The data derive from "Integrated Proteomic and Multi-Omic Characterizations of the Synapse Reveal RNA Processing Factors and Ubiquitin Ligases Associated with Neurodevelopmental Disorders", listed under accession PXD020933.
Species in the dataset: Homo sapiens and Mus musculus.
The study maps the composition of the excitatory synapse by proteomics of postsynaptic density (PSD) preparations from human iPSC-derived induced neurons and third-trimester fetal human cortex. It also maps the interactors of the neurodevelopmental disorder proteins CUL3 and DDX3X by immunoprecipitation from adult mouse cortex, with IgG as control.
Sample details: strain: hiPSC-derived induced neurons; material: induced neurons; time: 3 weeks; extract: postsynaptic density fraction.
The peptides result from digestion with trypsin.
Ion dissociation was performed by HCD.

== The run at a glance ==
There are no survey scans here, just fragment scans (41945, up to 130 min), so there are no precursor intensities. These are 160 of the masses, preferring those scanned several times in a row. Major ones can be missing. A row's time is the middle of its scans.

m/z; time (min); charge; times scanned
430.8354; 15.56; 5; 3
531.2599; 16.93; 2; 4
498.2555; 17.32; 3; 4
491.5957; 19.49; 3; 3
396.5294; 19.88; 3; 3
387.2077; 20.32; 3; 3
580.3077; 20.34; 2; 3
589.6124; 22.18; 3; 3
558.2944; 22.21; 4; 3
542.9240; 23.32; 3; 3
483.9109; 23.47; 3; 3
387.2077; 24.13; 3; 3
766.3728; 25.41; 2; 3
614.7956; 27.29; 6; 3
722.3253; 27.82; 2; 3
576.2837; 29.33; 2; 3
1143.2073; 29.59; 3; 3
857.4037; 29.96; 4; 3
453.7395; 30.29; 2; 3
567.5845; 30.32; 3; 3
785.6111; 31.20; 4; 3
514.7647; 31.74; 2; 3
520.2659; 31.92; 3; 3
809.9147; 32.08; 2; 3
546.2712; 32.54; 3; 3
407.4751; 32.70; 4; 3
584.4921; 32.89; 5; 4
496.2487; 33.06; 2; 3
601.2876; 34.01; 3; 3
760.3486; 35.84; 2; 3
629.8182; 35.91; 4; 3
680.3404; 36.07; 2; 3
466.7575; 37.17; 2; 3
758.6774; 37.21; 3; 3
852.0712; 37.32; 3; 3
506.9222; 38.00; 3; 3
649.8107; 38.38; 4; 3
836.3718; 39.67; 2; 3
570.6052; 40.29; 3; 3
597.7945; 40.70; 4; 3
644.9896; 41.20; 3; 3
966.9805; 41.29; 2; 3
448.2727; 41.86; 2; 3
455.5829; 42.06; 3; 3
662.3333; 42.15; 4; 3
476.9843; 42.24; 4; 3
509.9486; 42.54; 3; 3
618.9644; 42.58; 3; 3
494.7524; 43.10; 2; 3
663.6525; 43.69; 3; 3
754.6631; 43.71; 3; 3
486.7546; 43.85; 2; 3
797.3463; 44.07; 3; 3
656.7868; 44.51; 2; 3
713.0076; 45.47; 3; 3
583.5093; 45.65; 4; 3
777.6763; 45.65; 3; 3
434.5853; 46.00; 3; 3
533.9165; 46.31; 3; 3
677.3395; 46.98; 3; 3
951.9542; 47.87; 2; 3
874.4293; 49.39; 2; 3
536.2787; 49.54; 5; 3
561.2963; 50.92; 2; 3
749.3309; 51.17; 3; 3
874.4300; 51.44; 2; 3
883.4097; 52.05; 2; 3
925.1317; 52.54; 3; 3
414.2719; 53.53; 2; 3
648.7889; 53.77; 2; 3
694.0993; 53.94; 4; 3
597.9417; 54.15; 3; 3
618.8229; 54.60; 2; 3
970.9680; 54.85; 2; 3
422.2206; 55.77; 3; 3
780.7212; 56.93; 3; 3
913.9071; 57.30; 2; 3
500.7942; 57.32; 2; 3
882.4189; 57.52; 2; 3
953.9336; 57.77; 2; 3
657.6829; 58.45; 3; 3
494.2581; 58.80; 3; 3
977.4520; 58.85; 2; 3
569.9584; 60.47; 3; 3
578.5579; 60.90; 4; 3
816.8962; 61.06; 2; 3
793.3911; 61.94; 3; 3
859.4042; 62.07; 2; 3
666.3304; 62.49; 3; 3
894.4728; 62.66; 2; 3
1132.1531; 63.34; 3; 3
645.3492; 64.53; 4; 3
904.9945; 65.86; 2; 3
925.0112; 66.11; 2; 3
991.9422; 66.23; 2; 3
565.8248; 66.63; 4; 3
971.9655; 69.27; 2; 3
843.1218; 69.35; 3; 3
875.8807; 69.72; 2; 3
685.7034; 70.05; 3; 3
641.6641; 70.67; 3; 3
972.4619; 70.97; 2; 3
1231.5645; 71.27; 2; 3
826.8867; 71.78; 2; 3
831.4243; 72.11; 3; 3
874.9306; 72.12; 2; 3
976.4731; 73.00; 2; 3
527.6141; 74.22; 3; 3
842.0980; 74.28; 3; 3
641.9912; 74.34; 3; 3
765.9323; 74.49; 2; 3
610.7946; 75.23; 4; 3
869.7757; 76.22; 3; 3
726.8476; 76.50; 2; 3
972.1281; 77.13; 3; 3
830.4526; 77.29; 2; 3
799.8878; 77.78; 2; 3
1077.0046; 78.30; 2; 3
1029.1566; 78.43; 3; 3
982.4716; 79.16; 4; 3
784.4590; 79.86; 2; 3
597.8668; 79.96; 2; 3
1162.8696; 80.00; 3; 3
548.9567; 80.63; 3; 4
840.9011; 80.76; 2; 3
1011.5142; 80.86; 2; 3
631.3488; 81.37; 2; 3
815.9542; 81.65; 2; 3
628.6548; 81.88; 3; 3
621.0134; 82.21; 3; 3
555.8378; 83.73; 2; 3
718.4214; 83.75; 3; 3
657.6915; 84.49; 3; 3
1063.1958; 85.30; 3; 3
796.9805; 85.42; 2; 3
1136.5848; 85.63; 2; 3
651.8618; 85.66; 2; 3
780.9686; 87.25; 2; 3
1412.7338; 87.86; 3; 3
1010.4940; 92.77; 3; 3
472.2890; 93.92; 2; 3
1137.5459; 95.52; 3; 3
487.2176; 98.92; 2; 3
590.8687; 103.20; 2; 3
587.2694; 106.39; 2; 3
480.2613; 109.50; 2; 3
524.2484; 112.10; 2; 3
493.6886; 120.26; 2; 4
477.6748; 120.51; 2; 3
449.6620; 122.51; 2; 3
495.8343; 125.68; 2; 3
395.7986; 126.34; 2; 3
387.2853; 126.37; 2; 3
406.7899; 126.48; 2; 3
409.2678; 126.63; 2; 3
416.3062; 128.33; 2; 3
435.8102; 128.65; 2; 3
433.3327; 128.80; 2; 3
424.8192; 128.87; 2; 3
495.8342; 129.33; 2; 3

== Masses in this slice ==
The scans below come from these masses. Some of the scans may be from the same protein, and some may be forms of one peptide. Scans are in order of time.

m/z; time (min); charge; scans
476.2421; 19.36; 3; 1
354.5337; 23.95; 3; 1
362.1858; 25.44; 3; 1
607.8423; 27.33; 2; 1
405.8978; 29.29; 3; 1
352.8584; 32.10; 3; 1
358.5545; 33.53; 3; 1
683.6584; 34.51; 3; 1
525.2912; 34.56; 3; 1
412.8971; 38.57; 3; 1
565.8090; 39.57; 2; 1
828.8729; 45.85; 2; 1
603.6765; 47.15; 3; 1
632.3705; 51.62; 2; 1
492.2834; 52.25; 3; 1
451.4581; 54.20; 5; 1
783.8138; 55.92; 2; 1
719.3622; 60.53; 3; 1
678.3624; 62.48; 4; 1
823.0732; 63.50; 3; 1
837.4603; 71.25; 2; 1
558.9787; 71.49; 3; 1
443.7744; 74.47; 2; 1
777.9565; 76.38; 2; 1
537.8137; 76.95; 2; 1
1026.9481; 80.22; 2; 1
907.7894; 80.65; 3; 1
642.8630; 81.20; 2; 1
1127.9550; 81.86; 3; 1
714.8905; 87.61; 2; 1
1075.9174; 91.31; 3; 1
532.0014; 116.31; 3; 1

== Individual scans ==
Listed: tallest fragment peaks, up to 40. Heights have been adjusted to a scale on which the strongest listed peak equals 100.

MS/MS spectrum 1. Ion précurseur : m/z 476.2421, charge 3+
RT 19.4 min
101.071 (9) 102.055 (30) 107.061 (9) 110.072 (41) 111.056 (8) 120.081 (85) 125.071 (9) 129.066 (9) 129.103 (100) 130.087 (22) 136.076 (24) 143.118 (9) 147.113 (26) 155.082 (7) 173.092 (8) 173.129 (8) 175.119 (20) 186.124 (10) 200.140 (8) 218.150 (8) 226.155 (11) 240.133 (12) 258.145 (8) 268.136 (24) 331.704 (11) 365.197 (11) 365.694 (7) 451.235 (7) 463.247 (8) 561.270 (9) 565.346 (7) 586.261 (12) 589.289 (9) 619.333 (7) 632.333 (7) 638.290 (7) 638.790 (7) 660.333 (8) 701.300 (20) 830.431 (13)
Identified fragments: y1 +K = 147.113 | y5 = 463.247 | b5 = 586.261 | y1-H2O = 129.103 | y1-NH3 = 130.087 | y2-H2O = 186.124 | y3-NH3 = 258.145 | y4-NH3²⁺ = 173.092 | imm(H) = 110.072 | imm(F) = 120.081
Ranked matches:
1. HDSVFVAAHTSAGK [tentative, 60%]
2. another sequence or form [tentative, 40%]

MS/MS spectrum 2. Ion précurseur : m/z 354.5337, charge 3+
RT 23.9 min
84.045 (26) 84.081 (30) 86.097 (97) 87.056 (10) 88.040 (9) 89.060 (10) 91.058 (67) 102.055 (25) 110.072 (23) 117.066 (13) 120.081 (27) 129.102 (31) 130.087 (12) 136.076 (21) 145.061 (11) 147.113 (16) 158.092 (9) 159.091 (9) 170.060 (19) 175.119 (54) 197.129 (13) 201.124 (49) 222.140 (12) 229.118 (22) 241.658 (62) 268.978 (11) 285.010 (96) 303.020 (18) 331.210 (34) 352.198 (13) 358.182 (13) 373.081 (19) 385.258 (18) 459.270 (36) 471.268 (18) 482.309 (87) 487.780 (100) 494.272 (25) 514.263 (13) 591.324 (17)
Identified fragments: y1 +R = 175.119 | y3 +GV = 331.210 | y4 +Y = 494.272 | y5 +P = 591.324 | y8²⁺ +GRL = 459.270 | y9²⁺ +G = 487.780 | b2 +SG = 145.061 | b4 +GR = 358.182 | b5 +L = 471.268 | y1-NH3 = 158.092 | a2 = 117.066 | imm(L/I) = 86.097 | imm(Y) = 136.076
Ranked matches:
1. SGGRLPYGVR [confident, 99%]

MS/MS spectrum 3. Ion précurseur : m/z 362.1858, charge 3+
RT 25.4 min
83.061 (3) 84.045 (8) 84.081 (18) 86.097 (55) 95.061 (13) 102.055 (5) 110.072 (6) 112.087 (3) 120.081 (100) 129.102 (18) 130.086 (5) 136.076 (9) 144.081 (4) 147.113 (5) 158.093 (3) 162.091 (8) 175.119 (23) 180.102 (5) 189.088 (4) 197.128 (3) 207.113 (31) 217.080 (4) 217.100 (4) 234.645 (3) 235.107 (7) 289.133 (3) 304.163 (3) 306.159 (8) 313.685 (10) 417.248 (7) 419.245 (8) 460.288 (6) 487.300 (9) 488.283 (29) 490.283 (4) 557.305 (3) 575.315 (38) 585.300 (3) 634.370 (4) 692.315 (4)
Identified fragments: y1 +K = 147.113 | y4 +PSR = 487.300 | y5 +F = 634.370 | b2 +SF = 235.107 | y1-H2O = 129.102 | y1-NH3 = 130.086 | b2-H2O = 217.100 | a2 = 207.113 | imm(E-H2O) = 84.045 | imm(K-NH3) = 84.081 | imm(E) = 102.055 | imm(R-NH3) = 112.087 | imm(F) = 120.081
Ranked matches:
1. SFSEFPSRK [leaning, 80%]
2. KESYSALMR [doubtful, 15%]
The fragments do not clearly separate these candidates.

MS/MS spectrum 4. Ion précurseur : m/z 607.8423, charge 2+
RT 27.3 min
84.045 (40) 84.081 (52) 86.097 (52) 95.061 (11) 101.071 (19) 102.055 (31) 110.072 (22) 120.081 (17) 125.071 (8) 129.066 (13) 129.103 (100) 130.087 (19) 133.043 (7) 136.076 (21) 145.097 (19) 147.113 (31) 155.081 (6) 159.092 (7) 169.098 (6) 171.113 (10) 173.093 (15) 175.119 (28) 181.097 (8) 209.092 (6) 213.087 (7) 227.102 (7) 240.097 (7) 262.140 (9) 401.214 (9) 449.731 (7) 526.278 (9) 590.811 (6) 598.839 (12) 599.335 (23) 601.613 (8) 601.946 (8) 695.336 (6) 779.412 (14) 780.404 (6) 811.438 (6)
Identified fragments: no assignments
Ranked matches: no peptide assigned

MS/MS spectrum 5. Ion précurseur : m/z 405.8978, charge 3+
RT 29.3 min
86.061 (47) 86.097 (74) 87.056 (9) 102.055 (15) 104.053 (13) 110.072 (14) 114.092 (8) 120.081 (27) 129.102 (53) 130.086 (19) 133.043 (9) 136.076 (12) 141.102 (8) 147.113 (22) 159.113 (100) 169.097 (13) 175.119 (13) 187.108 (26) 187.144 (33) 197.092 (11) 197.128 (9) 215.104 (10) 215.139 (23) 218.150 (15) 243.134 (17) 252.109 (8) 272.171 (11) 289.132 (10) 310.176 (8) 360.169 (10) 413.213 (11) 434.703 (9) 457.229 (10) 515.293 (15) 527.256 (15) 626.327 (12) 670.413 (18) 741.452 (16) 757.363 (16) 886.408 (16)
Identified fragments: y1 +K = 147.113 | y2 +A = 218.150 | y6 = 670.413 | y7 +A = 741.452 | y9²⁺ +C(+57.02)K = 515.293 | b2 +SV = 187.108 | y1-H2O = 129.102 | y1-NH3 = 130.086 | b2-H2O = 169.097 | a2 = 159.113 | internal-EL-CO = 215.139 | internal-EL = 243.134 | internal-C(+57.02)K = 289.132 | internal-C(+57.02)KA = 360.169 | imm(L/I) = 86.097 | imm(E) = 102.055 | imm(C(cam)) = 133.043
Ranked matches:
1. SVC(+57.02)KAPELLAK [confident, 99%]

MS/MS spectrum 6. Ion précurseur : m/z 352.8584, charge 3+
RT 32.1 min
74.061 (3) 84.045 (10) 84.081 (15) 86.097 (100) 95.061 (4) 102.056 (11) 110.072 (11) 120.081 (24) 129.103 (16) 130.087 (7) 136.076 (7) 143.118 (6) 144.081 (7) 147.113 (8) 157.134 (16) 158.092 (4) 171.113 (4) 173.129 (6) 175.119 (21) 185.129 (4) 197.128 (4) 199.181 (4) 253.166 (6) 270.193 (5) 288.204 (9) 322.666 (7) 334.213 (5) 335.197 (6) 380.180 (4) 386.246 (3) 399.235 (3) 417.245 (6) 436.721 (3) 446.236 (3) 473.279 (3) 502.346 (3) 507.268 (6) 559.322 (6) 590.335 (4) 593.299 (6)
Identified fragments: y1 +R = 175.119 | y4 +FGQ = 507.268 | y5²⁺ +H = 322.666 | y6²⁺ +D = 380.180 | y7²⁺ +I = 436.721 | b2 +AI = 185.129 | y1-NH3 = 158.092 | a2 = 157.134 | imm(Q-NH3) = 84.045 | imm(L/I) = 86.097 | imm(H) = 110.072 | imm(F) = 120.081
Ranked matches:
1. AIIDHFGQR [confident, 99%]

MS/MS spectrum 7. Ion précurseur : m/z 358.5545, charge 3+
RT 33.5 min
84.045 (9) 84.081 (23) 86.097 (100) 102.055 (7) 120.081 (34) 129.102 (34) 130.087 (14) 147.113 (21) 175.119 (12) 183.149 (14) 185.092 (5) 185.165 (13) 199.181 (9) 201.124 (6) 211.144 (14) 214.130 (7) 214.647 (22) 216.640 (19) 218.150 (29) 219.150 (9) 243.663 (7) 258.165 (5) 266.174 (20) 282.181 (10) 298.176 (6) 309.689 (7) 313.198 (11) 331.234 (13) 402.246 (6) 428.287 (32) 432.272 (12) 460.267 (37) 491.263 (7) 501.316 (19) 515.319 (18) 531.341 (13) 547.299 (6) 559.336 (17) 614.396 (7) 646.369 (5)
Identified fragments: y1 +K = 147.113 | y2 +A = 218.150 | y3 +L = 331.234 | y4 +P = 428.287 | y4²⁺ = 214.647 | y5 +S = 515.319 | y5²⁺ = 258.165 | b2 +GR = 214.130 | b3 +V = 313.198 | b4 +F = 460.267 | b5 +V = 559.336 | b6 +S = 646.369 | y1-H2O = 129.102 | y1-NH3 = 130.087 | y2-NH3 = 201.124 | a4 = 432.272 | a5 = 531.341 | internal-PL-CO = 183.149 | internal-SP = 185.092 | internal-PL = 211.144 | internal-PLA = 282.181 | internal-SPL = 298.176 | imm(K-NH3) = 84.081 | imm(L/I) = 86.097 | imm(F) = 120.081
Ranked matches:
1. GRVFVSPLAK [confident, 99%]

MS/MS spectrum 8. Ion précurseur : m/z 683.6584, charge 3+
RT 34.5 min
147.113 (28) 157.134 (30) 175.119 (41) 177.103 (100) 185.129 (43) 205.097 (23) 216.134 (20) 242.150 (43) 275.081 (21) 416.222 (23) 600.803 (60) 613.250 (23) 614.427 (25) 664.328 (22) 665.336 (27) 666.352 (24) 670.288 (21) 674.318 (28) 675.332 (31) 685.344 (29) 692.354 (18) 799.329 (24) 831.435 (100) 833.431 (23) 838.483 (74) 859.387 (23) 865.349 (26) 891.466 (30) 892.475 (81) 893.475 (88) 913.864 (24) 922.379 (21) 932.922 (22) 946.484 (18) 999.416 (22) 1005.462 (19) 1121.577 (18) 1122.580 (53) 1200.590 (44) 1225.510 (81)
Identified fragments: y1 +R = 175.119 | y8 = 831.435 | y8²⁺ = 416.222 | y12 = 1200.590 | y12²⁺ = 600.803 | y17²⁺ = 859.387 | y18²⁺ +F = 932.922 | b2 +IA = 185.129 | a2 = 157.134
Ranked matches:
1. IAFDAESDPSNAPGSGTEKR [fairly confident, 90%]
Looks chimeric with: GFNC(+57.02)ESKPEAEETC(+57.02)FDK, 3+, precursor 683.29. Ions: y1 = 147.113 | b2 = 205.097 | y5 = 670.288 | y6 = 799.329 | y8 = 999.416 | y10 = 1225.510

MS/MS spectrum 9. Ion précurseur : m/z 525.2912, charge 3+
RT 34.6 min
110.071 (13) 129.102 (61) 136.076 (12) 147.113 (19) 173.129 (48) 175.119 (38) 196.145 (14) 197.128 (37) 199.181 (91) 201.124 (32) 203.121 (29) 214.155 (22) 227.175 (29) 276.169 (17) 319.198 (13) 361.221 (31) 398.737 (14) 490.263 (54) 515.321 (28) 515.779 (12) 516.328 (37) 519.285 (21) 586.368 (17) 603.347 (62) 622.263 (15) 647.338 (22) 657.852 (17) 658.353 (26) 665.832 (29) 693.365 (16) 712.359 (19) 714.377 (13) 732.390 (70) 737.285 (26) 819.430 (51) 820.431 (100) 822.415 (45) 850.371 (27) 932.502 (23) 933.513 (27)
Identified fragments: y1 +R = 175.119 | y7 = 732.390 | b6 = 658.353 | y7-H2O = 714.377 | b7-NH3 = 712.359 | p-H2O³⁺ = 519.285
Ranked matches:
1. KTEVAEALTKAEAGR [tentative, 50%]
2. another sequence or form [tentative, 50%]

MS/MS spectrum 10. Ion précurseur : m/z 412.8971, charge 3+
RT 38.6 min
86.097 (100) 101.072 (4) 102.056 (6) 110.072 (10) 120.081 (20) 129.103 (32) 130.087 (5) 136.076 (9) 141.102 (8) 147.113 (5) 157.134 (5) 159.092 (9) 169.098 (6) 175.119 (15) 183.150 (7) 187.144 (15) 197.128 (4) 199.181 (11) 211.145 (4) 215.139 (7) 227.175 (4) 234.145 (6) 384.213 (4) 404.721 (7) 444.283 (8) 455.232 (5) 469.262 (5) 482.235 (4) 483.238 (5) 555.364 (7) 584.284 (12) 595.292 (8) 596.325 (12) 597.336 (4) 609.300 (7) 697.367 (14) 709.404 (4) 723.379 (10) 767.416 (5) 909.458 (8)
Identified fragments: y1 +R = 175.119 | y5 = 723.379 | y6 +W = 909.458 | y6²⁺ = 455.232 | b2 +IT = 215.139 | b2-H2O = 197.128 | a2 = 187.144 | imm(L/I) = 86.097 | imm(Q) = 101.072 | imm(E) = 102.056 | imm(Y) = 136.076 | imm(W) = 159.092
Ranked matches:
1. ITIWKEQYR [confident, 99%]

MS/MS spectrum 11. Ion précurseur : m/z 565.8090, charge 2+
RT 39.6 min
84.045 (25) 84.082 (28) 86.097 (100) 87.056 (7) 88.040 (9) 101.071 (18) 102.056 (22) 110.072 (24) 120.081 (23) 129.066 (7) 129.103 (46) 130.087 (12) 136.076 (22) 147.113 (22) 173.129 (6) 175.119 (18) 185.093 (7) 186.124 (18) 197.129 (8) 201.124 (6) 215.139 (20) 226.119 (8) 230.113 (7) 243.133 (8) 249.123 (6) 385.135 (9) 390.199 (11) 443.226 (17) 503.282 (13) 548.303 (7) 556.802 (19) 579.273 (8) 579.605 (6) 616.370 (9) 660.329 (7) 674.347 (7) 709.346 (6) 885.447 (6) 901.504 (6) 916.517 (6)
Identified fragments: y1 +K = 147.113 | y3 +NE = 390.199 | y4 +L = 503.282 | y5 +L = 616.370 | y8 +GDL = 901.504 | b2 +QT = 230.113 | y1-H2O = 129.103 | y1-NH3 = 130.087 | b4-NH3 = 385.135 | a1 = 101.071 | p-H2O²⁺ = 556.802 | imm(E-H2O) = 84.045 | imm(K-NH3) = 84.082 | imm(L/I) = 86.097 | imm(N) = 87.056 | imm(D) = 88.040 | imm(E) = 102.056
Ranked matches:
1. QTGDLLLNEK [leaning, 70%]
2. QTGDLLINEK [doubtful, 25%]
The sequence fits with Ile and with Leu.

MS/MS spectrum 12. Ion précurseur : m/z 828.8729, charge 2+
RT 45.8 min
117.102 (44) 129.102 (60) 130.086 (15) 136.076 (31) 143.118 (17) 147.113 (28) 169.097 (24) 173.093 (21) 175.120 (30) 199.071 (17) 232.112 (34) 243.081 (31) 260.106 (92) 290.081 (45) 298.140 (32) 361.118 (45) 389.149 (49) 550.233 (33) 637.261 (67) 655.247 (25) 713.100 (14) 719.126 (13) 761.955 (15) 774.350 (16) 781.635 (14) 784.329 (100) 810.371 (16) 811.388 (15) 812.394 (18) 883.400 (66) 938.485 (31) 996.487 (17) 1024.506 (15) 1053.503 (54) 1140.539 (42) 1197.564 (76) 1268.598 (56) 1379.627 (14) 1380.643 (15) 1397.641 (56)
Identified fragments: y1 +K = 147.113 | y4 +C(+57.02)QD = 550.233 | y5 +S = 637.261 | y6 +F = 784.329 | y7 +V = 883.400 | y8 +L = 996.487 | y9 +G = 1053.503 | y10 +S = 1140.539 | y11 +G = 1197.564 | y12 +A = 1268.598 | y13 +E = 1397.641 | b2 +VC(+57.02) = 260.106 | b3 +E = 389.149 | b8 = 774.350 | y1-H2O = 129.102 | y1-NH3 = 130.086 | y13-H2O = 1379.627 | a2 = 232.112 | internal-C(+57.02)E = 290.081 | internal-C(+57.02)EA = 361.118 | y13-H2O iso1 = 1380.643
Ranked matches:
1. VC(+57.02)EAGSGLVFSC(+57.02)QDK [confident, 99%]

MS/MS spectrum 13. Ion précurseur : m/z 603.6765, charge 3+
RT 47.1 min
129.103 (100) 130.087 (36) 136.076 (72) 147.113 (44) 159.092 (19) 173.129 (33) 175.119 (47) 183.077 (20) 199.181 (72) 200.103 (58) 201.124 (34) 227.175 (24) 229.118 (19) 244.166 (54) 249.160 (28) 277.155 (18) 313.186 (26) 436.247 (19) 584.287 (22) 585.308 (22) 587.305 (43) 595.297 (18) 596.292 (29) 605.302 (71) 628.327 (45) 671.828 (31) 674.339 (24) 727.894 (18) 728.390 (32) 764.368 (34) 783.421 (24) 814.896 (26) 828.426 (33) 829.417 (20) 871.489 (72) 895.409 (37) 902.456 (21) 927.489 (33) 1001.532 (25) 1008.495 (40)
Identified fragments: y1 +K = 147.113 | y2 +P = 244.166 | y8 = 871.489 | y8²⁺ = 436.247 | y14²⁺ = 727.894 | b2 +LL = 227.175 | b15²⁺ = 783.421 | y1-H2O = 129.103 | y1-NH3 = 130.087 | a2 = 199.181 | internal-LQA = 313.186 | internal-PSKDSL = 628.327
Ranked matches:
1. LLQAQGVEVPSKDSLPK [fairly confident, 90%]

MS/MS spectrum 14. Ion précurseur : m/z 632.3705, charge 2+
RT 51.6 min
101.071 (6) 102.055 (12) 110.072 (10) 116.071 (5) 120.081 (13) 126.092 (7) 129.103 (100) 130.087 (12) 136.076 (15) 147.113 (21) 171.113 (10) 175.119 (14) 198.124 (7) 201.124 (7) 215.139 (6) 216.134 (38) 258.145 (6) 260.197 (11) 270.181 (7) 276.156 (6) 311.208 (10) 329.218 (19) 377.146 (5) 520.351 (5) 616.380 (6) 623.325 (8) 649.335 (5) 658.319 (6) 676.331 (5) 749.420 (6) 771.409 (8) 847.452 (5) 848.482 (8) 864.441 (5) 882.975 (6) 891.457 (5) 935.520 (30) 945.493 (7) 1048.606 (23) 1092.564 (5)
Identified fragments: y1 +K = 147.113 | y2 +I = 260.197 | y4 +FI = 520.351 | y6 +ND = 749.420 | y7 +V = 848.482 | y8 +S = 935.520 | y9 +I = 1048.606 | b2 +SK = 216.134 | b3 +I = 329.218 | b8 = 891.457 | y1-H2O = 129.103 | y1-NH3 = 130.087 | b2-H2O = 198.124 | b3-H2O = 311.208 | internal-IS = 201.124 | internal-NDF = 377.146 | imm(F) = 120.081
Ranked matches:
1. SKISVNDFIIK [confident, 99%]

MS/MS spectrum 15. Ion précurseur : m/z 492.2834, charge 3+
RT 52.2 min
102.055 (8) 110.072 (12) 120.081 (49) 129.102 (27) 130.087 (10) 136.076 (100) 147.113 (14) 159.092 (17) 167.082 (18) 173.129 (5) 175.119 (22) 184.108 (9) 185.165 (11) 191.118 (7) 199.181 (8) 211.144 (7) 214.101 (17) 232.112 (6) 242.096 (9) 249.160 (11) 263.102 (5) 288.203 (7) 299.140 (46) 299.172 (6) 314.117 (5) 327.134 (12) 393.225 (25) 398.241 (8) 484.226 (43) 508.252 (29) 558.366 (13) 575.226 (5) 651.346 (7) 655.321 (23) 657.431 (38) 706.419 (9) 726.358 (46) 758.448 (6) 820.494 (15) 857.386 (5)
Identified fragments: no assignments
Ranked matches: none found

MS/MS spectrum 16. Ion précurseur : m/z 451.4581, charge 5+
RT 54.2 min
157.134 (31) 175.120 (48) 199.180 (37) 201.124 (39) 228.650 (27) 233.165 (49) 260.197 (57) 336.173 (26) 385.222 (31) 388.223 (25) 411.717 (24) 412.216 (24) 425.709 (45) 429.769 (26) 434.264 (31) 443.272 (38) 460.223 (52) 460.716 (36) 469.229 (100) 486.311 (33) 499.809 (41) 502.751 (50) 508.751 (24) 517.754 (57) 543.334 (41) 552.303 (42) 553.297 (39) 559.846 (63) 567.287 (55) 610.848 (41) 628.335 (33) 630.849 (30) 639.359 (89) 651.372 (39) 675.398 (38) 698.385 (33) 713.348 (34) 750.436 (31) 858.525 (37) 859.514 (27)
Identified fragments: y2 +LK = 260.197 | y7 = 858.525 | y7²⁺ = 429.769 | y8²⁺ +L = 486.311 | y9²⁺ +F = 559.846 | b3 +IRD = 385.222 | b6 +VND = 713.348 | b7²⁺ +H = 425.709 | b8²⁺ +S = 469.229 | b9²⁺ +P = 517.754 | b10²⁺ +V = 567.287 | b8-H2O²⁺ = 460.223 | b8-NH3²⁺ = 460.716 | b9-H2O²⁺ = 508.751
Ranked matches:
1. IRDVNDHSPVFLDKEILLK at M+2 [confident, 99%]

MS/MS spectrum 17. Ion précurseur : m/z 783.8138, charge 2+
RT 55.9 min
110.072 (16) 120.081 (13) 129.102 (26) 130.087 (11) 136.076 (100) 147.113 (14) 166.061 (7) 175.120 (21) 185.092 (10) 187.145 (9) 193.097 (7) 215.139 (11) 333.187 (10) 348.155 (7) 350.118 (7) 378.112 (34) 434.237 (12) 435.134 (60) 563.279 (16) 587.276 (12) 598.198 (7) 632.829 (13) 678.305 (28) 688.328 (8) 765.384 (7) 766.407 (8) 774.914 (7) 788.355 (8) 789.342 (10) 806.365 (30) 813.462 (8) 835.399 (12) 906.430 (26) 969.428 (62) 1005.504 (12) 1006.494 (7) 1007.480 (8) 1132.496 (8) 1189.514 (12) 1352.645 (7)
Identified fragments: y1 +R = 175.120 | y3 +TG = 333.187 | y4 +T = 434.237 | y5 +E = 563.279 | y6 +D = 678.305 | y7 +Q = 806.365 | y8 +Y = 969.428 | y9 +Y = 1132.496 | y10 +G = 1189.514 | b3 +C(+39.99)AY = 378.112 | b4 +G = 435.134 | b5 +Y = 598.198 | y7-H2O = 788.355 | y7-NH3 = 789.342 | a3 = 350.118 | imm(Y) = 136.076
Ranked matches:
1. C(+39.99)AYGYYQDETTGR [leaning, 70%]
2. another sequence or form [doubtful, 30%]

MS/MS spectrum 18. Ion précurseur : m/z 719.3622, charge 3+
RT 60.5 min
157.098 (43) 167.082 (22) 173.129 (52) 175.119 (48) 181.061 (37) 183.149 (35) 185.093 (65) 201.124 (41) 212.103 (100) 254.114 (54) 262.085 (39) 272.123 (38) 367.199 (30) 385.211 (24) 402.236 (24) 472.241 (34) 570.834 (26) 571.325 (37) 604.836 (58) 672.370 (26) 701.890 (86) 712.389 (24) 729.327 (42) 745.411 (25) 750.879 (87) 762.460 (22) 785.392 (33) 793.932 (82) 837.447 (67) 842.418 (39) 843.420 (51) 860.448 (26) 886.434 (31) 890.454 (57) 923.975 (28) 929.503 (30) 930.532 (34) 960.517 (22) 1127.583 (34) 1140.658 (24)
Identified fragments: no assignments
Ranked matches: unassigned

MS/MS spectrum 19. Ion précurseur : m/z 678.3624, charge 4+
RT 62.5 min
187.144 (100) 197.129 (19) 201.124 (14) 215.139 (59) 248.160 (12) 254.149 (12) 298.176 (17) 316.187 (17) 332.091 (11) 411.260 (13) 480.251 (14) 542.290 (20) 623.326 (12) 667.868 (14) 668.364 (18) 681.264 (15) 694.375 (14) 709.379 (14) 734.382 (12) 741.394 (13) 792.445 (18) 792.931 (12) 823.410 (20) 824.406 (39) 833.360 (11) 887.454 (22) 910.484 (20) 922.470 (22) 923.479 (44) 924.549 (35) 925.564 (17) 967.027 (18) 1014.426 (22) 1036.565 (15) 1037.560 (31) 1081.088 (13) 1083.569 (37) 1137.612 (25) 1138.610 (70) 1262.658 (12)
Identified fragments: no assignments
Ranked matches: no reliable match

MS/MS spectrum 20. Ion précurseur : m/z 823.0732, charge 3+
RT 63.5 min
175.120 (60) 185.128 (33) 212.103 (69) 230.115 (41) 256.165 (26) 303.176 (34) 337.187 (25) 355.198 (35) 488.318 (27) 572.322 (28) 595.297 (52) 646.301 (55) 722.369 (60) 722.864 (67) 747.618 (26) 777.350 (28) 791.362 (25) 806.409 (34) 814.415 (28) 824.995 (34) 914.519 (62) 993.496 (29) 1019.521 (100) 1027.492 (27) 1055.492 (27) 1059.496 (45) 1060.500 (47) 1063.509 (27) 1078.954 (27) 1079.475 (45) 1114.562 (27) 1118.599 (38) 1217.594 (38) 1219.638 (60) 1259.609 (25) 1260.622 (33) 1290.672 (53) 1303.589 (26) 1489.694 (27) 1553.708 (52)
Identified fragments: y1 +R = 175.120 | y4 +TVI = 488.318 | y8 = 1055.492 | y13 = 1553.708 | y13²⁺ = 777.350 | y17²⁺ = 1027.492 | b3 +ASA = 230.115 | b9 = 914.519 | y13-CH4SO = 1489.694 | b3-H2O = 212.103 | internal-ALA = 256.165
Ranked matches:
1. ASALAC(+57.02)LKVPEANSSW(+31.99)M(+15.99)DTVIR [doubtful, 35%]
2. another sequence or form [leaning, 65%]

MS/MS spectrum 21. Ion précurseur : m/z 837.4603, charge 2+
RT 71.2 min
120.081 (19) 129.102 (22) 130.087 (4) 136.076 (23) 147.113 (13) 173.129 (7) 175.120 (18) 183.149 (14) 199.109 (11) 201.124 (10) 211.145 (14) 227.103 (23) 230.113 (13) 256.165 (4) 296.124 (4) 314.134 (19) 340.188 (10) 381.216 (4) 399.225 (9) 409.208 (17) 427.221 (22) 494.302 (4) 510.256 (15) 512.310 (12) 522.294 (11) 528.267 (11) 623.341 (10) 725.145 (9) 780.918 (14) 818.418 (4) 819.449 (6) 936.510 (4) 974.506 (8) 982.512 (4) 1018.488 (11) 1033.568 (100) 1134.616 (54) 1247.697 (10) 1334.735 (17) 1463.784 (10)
Identified fragments: y1 +R = 175.120 | y8 = 936.510 | y9 +P = 1033.568 | y10 +T = 1134.616 | y11 +I = 1247.697 | y12 +S = 1334.735 | y13 +E = 1463.784 | y14²⁺ +P = 780.918 | b2 +IP = 211.145 | b3 +E = 340.188 | b4 +S = 427.221 | b4-H2O = 409.208 | b5-H2O = 522.294 | b6-H2O = 623.341 | a2 = 183.149 | a4 = 399.225 | internal-SI-CO = 173.129 | internal-TP = 199.109 | internal-SI = 201.124 | internal-PE = 227.103 | internal-PES-H2O = 296.124 | internal-PES = 314.134 | internal-PESIT = 528.267 | imm(F) = 120.081
Ranked matches:
1. IPESITPGTTFLIER [confident, 99%]

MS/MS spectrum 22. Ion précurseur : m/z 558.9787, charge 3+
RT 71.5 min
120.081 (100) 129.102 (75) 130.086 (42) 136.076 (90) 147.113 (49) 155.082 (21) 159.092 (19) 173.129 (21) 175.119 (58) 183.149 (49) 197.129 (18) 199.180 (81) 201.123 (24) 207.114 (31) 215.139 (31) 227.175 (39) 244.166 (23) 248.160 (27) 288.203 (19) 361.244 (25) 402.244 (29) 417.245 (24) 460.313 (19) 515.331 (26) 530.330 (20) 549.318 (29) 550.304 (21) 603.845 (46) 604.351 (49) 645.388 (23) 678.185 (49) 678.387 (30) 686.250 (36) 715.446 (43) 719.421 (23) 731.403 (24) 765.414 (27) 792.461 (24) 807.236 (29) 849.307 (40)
Identified fragments: y1 +R = 175.119 | y3 +IE = 417.245 | y4 +L = 530.330 | a2 = 183.149 | imm(F) = 120.081
Ranked matches:
1. IPESITPGTTFLIER at M+1 [tentative, 40%]
2. EYLDNVQLGLILER [doubtful, 20%]
3. another sequence or form [tentative, 40%]
The fragments do not clearly separate these candidates.

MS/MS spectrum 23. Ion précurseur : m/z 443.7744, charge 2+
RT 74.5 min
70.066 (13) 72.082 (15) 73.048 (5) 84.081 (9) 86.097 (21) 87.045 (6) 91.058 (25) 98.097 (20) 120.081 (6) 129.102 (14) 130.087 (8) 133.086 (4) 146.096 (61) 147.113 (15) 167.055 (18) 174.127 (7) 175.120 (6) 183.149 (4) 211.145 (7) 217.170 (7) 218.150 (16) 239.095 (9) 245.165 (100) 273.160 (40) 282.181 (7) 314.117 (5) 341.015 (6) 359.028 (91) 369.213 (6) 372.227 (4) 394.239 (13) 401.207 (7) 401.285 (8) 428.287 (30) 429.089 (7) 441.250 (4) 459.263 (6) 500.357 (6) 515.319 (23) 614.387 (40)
Relative to scan 7, the neutral mass is about 187.11 Da lighter. The peaks in common include that scan's y1, y2, y4 and y5. Shifted by that mass: that scan's b4 to 273.160 (b2 here), b5 to 372.227 (b3 here), b6 to 459.263 (b4 here).
Identified fragments: y1 +K = 147.113 | y2 +A = 218.150 | y4 +PL = 428.287 | y5 +S = 515.319 | y6 +V = 614.387 | b2 +(+26.02)-VF = 273.160 | b3 +V = 372.227 | b4 +S = 459.263 | y1-H2O = 129.102 | y1-NH3 = 130.087 | b4-H2O = 441.250 | a1 = 98.097 | a2 = 245.165 | internal-PL-CO = 183.149 | internal-PL = 211.145 | internal-PLA = 282.181 | internal-SPLA = 369.213 | imm(P) = 70.066 | imm(V) = 72.082 | imm(K-NH3) = 84.081 | imm(L/I) = 86.097 | imm(F) = 120.081
Ranked matches:
1. (+26.02)-VFVSPLAK [leaning, 70%]
2. another sequence or form [doubtful, 30%]

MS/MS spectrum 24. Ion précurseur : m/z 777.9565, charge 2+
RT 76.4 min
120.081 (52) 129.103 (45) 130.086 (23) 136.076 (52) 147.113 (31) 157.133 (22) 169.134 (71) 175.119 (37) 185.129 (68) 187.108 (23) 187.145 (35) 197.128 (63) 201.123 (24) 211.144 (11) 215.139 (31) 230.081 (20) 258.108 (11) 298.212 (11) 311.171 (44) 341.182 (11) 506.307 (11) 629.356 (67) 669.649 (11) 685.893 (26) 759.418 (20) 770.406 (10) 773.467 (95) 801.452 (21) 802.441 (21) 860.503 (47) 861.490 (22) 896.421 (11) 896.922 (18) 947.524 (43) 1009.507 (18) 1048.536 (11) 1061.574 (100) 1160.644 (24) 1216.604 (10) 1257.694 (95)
Identified fragments: y1 +R = 175.119 | y4 +IFA = 506.307 | y7 +PAV = 773.467 | y8 +S = 860.503 | y9 +S = 947.524 | y10 +N = 1061.574 | y11 +V = 1160.644 | y12 +P = 1257.694 | y12²⁺ = 629.356 | y13²⁺ +L = 685.893 | b2 +LA = 185.129 | b3 +L = 298.212 | b9-H2O = 861.490 | a2 = 157.133 | internal-PV-CO = 169.134 | internal-PV = 197.128 | internal-LP = 211.144 | internal-PVN = 311.171 | imm(F) = 120.081
Ranked matches:
1. LALPVNSSPAVIFAR [confident, 99%]

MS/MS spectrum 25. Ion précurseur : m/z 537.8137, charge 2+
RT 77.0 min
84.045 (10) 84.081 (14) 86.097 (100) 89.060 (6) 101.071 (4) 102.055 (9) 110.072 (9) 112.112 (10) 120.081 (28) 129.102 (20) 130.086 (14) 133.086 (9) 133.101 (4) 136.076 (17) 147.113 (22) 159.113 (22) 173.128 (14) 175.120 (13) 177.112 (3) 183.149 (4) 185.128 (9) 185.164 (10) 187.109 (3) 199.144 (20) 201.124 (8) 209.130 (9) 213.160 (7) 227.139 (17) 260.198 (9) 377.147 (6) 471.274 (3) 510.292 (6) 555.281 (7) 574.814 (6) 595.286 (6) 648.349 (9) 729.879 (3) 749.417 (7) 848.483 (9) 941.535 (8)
Compared with scan 14, the neutral mass is about 189.11 Da lighter. The peaks in common include scan 14's y1, y2, y6 and y7.
Identified fragments: y1 +K = 147.113 | y2 +I = 260.198 | y6 = 749.417 | y7 +V = 848.483 | b2 +(+26.02)-IS = 227.139 | b5 +VND = 555.281 | y1-H2O = 129.102 | y1-NH3 = 130.086 | b2-H2O = 209.130 | a1 = 112.112 | a2 = 199.144 | internal-SV-CO = 159.113 | internal-SV = 187.109 | internal-NDF = 377.147 | imm(K-NH3) = 84.081 | imm(L/I) = 86.097 | imm(F) = 120.081
Ranked matches:
1. (+26.02)-ISVNDFIIK [fairly confident, 85%]
2. another sequence or form [doubtful, 15%]

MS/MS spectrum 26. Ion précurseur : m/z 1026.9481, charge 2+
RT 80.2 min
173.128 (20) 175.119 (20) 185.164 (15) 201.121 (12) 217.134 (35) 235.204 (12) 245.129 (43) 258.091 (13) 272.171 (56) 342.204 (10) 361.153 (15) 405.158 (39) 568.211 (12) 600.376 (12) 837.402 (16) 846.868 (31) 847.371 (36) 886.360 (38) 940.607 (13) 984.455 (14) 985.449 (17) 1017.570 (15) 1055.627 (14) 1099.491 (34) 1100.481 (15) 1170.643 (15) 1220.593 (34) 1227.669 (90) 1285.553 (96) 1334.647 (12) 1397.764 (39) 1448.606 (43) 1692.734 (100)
Identified fragments: y1 +R = 175.119 | y2 +P = 272.171 | y6 = 837.402 | y7 +F = 984.455 | y8 +D = 1099.491 | y10 +GE = 1285.553 | y11 +Y = 1448.606 | y13 +PF = 1692.734 | y13²⁺ = 846.868 | b2 +SL = 201.121 | b3 +C(+57.02) = 361.153 | a2 = 173.128 | internal-PF-CO = 217.134 | internal-PF = 245.129 | internal-C(+57.02)P = 258.091 | internal-C(+57.02)PF = 405.158 | y13²⁺ iso1 = 847.371
Ranked matches:
1. SLC(+57.02)PFYGEDFYC(+57.02)EIPR [confident, 99%]

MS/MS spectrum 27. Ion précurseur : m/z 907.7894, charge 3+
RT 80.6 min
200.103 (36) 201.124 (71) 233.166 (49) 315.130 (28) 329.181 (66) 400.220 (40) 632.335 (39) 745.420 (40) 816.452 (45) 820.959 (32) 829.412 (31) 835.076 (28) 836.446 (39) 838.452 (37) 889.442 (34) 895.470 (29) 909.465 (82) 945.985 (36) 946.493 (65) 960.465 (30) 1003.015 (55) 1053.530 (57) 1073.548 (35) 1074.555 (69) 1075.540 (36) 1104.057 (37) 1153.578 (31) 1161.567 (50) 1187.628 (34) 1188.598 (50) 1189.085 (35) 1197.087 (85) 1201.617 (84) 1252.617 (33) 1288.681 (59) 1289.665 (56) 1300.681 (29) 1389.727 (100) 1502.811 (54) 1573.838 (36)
Identified fragments: y5 = 632.335 | y6 +L = 745.420 | y7 +A = 816.452 | y9 +EE = 1074.555 | y10 +L = 1187.628 | y11 +T = 1288.681 | y12 +T = 1389.727 | y13 +L = 1502.811 | y14 +A = 1573.838 | y16²⁺ +DT = 895.470 | y17²⁺ +T = 945.985 | y18²⁺ +N = 1003.015 | y19²⁺ +T = 1053.530 | y20²⁺ +T = 1104.057 | y21²⁺ +D = 1161.567 | y22²⁺ +A = 1197.087 | b2 +SL = 201.124 | b3 +Q = 329.181 | b4 +A = 400.220 | y23-NH3²⁺ = 1252.617 | internal-QA = 200.103 | internal-QAD = 315.130 | y17²⁺ iso1 = 946.493
Ranked matches:
1. SLQADTTNTDTALTTLEEALAEKER [confident, 99%]

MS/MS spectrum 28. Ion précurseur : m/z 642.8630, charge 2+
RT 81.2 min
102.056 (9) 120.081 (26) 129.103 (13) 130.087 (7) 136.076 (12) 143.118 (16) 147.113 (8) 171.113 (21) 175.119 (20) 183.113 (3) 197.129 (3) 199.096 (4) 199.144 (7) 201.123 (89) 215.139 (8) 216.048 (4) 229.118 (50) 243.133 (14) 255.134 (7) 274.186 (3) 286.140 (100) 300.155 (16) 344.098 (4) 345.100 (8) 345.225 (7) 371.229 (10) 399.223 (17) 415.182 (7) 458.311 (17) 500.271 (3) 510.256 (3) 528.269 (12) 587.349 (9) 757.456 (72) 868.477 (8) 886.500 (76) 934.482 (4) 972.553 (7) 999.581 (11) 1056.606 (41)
Identified fragments: y1 +R = 175.119 | y2 +V = 274.186 | y3 +A = 345.225 | y4 +L = 458.311 | y5 +E = 587.349 | y7 +IG = 757.456 | y8 +E = 886.500 | y9 +L = 999.581 | y10 +G = 1056.606 | b2 +DL = 229.118 | b3 +G = 286.140 | b4 +L = 399.223 | b5 +E = 528.269 | b5-H2O = 510.256 | a2 = 201.123 | a4 = 371.229 | a5 = 500.271 | internal-LG-CO = 143.118 | internal-LG = 171.113 | internal-LE-CO = 215.139 | internal-LE = 243.133 | internal-GLE = 300.155 | imm(E) = 102.056
Ranked matches:
1. DLGLEIGELAVR [confident, 99%]

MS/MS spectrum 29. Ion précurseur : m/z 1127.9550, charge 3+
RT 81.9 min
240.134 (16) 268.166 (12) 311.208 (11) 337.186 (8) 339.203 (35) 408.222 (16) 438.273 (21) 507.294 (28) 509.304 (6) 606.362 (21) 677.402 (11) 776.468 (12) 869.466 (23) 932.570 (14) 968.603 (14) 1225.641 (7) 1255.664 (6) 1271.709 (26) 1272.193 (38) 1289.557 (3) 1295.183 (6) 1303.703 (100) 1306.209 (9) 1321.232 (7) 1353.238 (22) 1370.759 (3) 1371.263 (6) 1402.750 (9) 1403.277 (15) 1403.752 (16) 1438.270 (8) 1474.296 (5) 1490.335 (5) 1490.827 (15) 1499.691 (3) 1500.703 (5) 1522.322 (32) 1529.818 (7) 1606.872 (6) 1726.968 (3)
Identified fragments: y8 = 968.603 | y25²⁺ = 1303.703 | y26²⁺ +V = 1353.238 | y27²⁺ +V = 1402.750 | y28²⁺ +A = 1438.270 | y30²⁺ +PA = 1522.322 | b3 +VAP = 268.166 | b4 +A = 339.203 | b6 +PA = 507.294 | b8 +AV = 677.402 | b9 +V = 776.468 | y25-NH3²⁺ = 1295.183 | y26-CH4SO²⁺ = 1321.232 | y27-CH4SO²⁺ = 1370.759 | y30-CH4SO²⁺ = 1490.335 | a4 = 311.208 | internal-APA = 240.134 | internal-APAP = 337.186 | internal-PAPAA = 408.222 | internal-PAAVV = 438.273 | y27-CH4SO²⁺ iso1 = 1371.263 | y30-CH4SO²⁺ iso1 = 1490.827
Ranked matches:
1. VAPAPAAVVPPTGPGM(+15.99)APVPTGVFTDIPISNIRR [tentative, 60%]
2. another sequence or form [tentative, 40%]

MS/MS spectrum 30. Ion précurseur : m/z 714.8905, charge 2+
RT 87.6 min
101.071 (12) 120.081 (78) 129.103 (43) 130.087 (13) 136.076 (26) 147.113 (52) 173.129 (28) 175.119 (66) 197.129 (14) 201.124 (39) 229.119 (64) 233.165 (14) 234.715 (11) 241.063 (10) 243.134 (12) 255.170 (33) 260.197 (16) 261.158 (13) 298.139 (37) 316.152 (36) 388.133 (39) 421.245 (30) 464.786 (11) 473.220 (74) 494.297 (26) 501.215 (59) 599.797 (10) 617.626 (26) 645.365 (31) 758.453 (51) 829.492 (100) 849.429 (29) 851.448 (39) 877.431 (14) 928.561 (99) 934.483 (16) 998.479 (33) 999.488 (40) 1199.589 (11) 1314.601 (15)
Identified fragments: y1 +R = 175.119 | y5 = 645.365 | y6 +L = 758.453 | y7 +A = 829.492 | y8 +V = 928.561 | y8²⁺ = 464.786 | b2 +C(+39.99)P = 241.063 | b3 +F = 388.133 | b4 +I = 501.215 | a4 = 473.220 | imm(F) = 120.081
Ranked matches:
1. C(+39.99)PFIVALNKIDR [leaning, 75%]
2. another sequence or form [doubtful, 25%]

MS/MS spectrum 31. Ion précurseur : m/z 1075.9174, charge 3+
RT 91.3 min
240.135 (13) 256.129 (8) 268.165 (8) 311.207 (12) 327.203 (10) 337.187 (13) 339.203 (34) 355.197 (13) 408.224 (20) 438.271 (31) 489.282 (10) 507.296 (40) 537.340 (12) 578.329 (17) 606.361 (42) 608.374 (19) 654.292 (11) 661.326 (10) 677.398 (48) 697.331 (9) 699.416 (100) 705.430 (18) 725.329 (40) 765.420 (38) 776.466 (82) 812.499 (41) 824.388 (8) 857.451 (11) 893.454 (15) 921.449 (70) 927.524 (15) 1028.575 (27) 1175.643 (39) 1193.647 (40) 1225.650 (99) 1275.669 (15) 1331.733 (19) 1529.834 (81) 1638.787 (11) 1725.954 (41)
Identified fragments: y4 = 489.282 | y6 +PI = 699.416 | y7 +I = 812.499 | y8 +D = 927.524 | y9 +T = 1028.575 | y10 +F = 1175.643 | y12 +GV = 1331.733 | y14 +PT = 1529.834 | y14²⁺ = 765.420 | y16 +PV = 1725.954 | y24²⁺ = 1225.650 | b3 +VAP = 268.165 | b4 +A = 339.203 | b6 +PA = 507.296 | b7 +A = 578.329 | b8 +V = 677.398 | b9 +V = 776.466 | y24-CH4SO²⁺ = 1193.647 | a4 = 311.207 | internal-APA = 240.135 | internal-PTG = 256.129 | internal-APAP = 337.187 | internal-VPTG = 355.197 | internal-PAPAA = 408.224 | internal-PAAVV = 438.271
Ranked matches:
1. VAPAPAAVVPPTGPGM(+15.99)APVPTGVFTDIPISNIR [fairly confident, 90%]

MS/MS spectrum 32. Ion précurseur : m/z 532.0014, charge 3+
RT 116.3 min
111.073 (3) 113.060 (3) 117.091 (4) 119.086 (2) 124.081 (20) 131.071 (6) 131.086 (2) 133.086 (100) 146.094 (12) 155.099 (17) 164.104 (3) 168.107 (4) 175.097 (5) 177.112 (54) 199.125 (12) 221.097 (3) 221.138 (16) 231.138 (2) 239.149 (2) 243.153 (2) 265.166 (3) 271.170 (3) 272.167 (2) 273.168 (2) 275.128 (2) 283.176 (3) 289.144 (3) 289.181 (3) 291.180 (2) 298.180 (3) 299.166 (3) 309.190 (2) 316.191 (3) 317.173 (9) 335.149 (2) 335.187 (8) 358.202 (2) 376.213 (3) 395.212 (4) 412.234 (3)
Identified fragments: no assignments
Ranked matches: no confident match

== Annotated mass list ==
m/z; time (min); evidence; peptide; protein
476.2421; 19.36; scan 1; HDSVFVAAHTSAGK (uncertain); SKIC2, if the peptide is right
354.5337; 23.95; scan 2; SGGRLPYGVR; ERC1
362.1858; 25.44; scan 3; SFSEFPSRK (uncertain); SKIC2, if the peptide is right
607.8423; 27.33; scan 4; no label; -
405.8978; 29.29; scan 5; SVC(+57.02)KAPELLAK; CUL2
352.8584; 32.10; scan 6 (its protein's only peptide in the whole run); AIIDHFGQR; CHML (rests on one peptide)
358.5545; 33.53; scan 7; GRVFVSPLAK; DLAT
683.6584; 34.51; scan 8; IAFDAESDPSNAPGSGTEKR; ELMO2
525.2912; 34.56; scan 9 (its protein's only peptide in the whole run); KTEVAEALTKAEAGR (only a guess); CROCCP2, if the peptide is right (rests on one peptide)
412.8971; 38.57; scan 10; ITIWKEQYR; ERC1
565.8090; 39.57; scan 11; QTGDLLLNEK (I or L uncertain); PCDHB2 (or a close relative)
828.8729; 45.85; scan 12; VC(+57.02)EAGSGLVFSC(+57.02)QDK; NGFR
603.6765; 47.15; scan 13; LLQAQGVEVPSKDSLPK; EIF5B
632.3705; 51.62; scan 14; SKISVNDFIIK; DLAT
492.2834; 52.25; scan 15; no label; -
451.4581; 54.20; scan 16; IRDVNDHSPVFLDKEILLK at M+2; PCDHB2
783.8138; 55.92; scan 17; C(+39.99)AYGYYQDETTGR (uncertain); NGFR, if the peptide is right
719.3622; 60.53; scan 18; no label; -
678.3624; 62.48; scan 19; no label; -
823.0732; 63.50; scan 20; ASALAC(+57.02)LKVPEANSSW(+31.99)M(+15.99)DTVIR (only a guess); DLAT, if the peptide is right
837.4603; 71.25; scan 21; IPESITPGTTFLIER; PCDHB2
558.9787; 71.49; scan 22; IPESITPGTTFLIER at M+1 (only a guess); PCDHB2, if the peptide is right
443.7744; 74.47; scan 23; (+26.02)-VFVSPLAK (uncertain); DLAT, if the peptide is right
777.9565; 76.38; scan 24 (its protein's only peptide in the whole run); LALPVNSSPAVIFAR; CHAT (rests on one peptide)
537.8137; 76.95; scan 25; (+26.02)-ISVNDFIIK; DLAT
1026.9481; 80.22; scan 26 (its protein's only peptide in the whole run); SLC(+57.02)PFYGEDFYC(+57.02)EIPR; RASA3 (rests on one peptide)
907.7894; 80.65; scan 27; SLQADTTNTDTALTTLEEALAEKER; ERC1
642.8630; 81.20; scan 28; DLGLEIGELAVR; PCDHB2
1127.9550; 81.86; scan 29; VAPAPAAVVPPTGPGM(+15.99)APVPTGVFTDIPISNIRR (uncertain); DLAT, if the peptide is right
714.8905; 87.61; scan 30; C(+39.99)PFIVALNKIDR (uncertain); EIF5B, if the peptide is right
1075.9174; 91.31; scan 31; VAPAPAAVVPPTGPGM(+15.99)APVPTGVFTDIPISNIR; DLAT
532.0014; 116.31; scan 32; no label; -

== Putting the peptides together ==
- Scans 2, 10 and 27: 3 peptides of ELKS/Rab6-interacting/CAST family member 1 (ERC1, Q8IUD2). These scans cover residues 94-103, 208-216 and 603-627 of its 1116 residues.
- Scans 7, 14, 25 and 31: 4 peptides of Dihydrolipoyllysine-residue acetyltransferase component of pyruvate dehydrogenase complex, mitochondrial (DLAT, P10515). These scans cover residues 353-362, 397-429 and 472-482 of its 647 residues. Scans 20, 23 and 29 may belong here too.
- Scans 11, 16, 21 and 28: 4 peptides of Protocadherin beta-2 (PCDHB2, Q9Y5E7). These scans cover residues 53-64, 82-91 and 125-158 of its 798 residues. 1 of the peptides could also come from a close relative. Scan 22 may belong here too.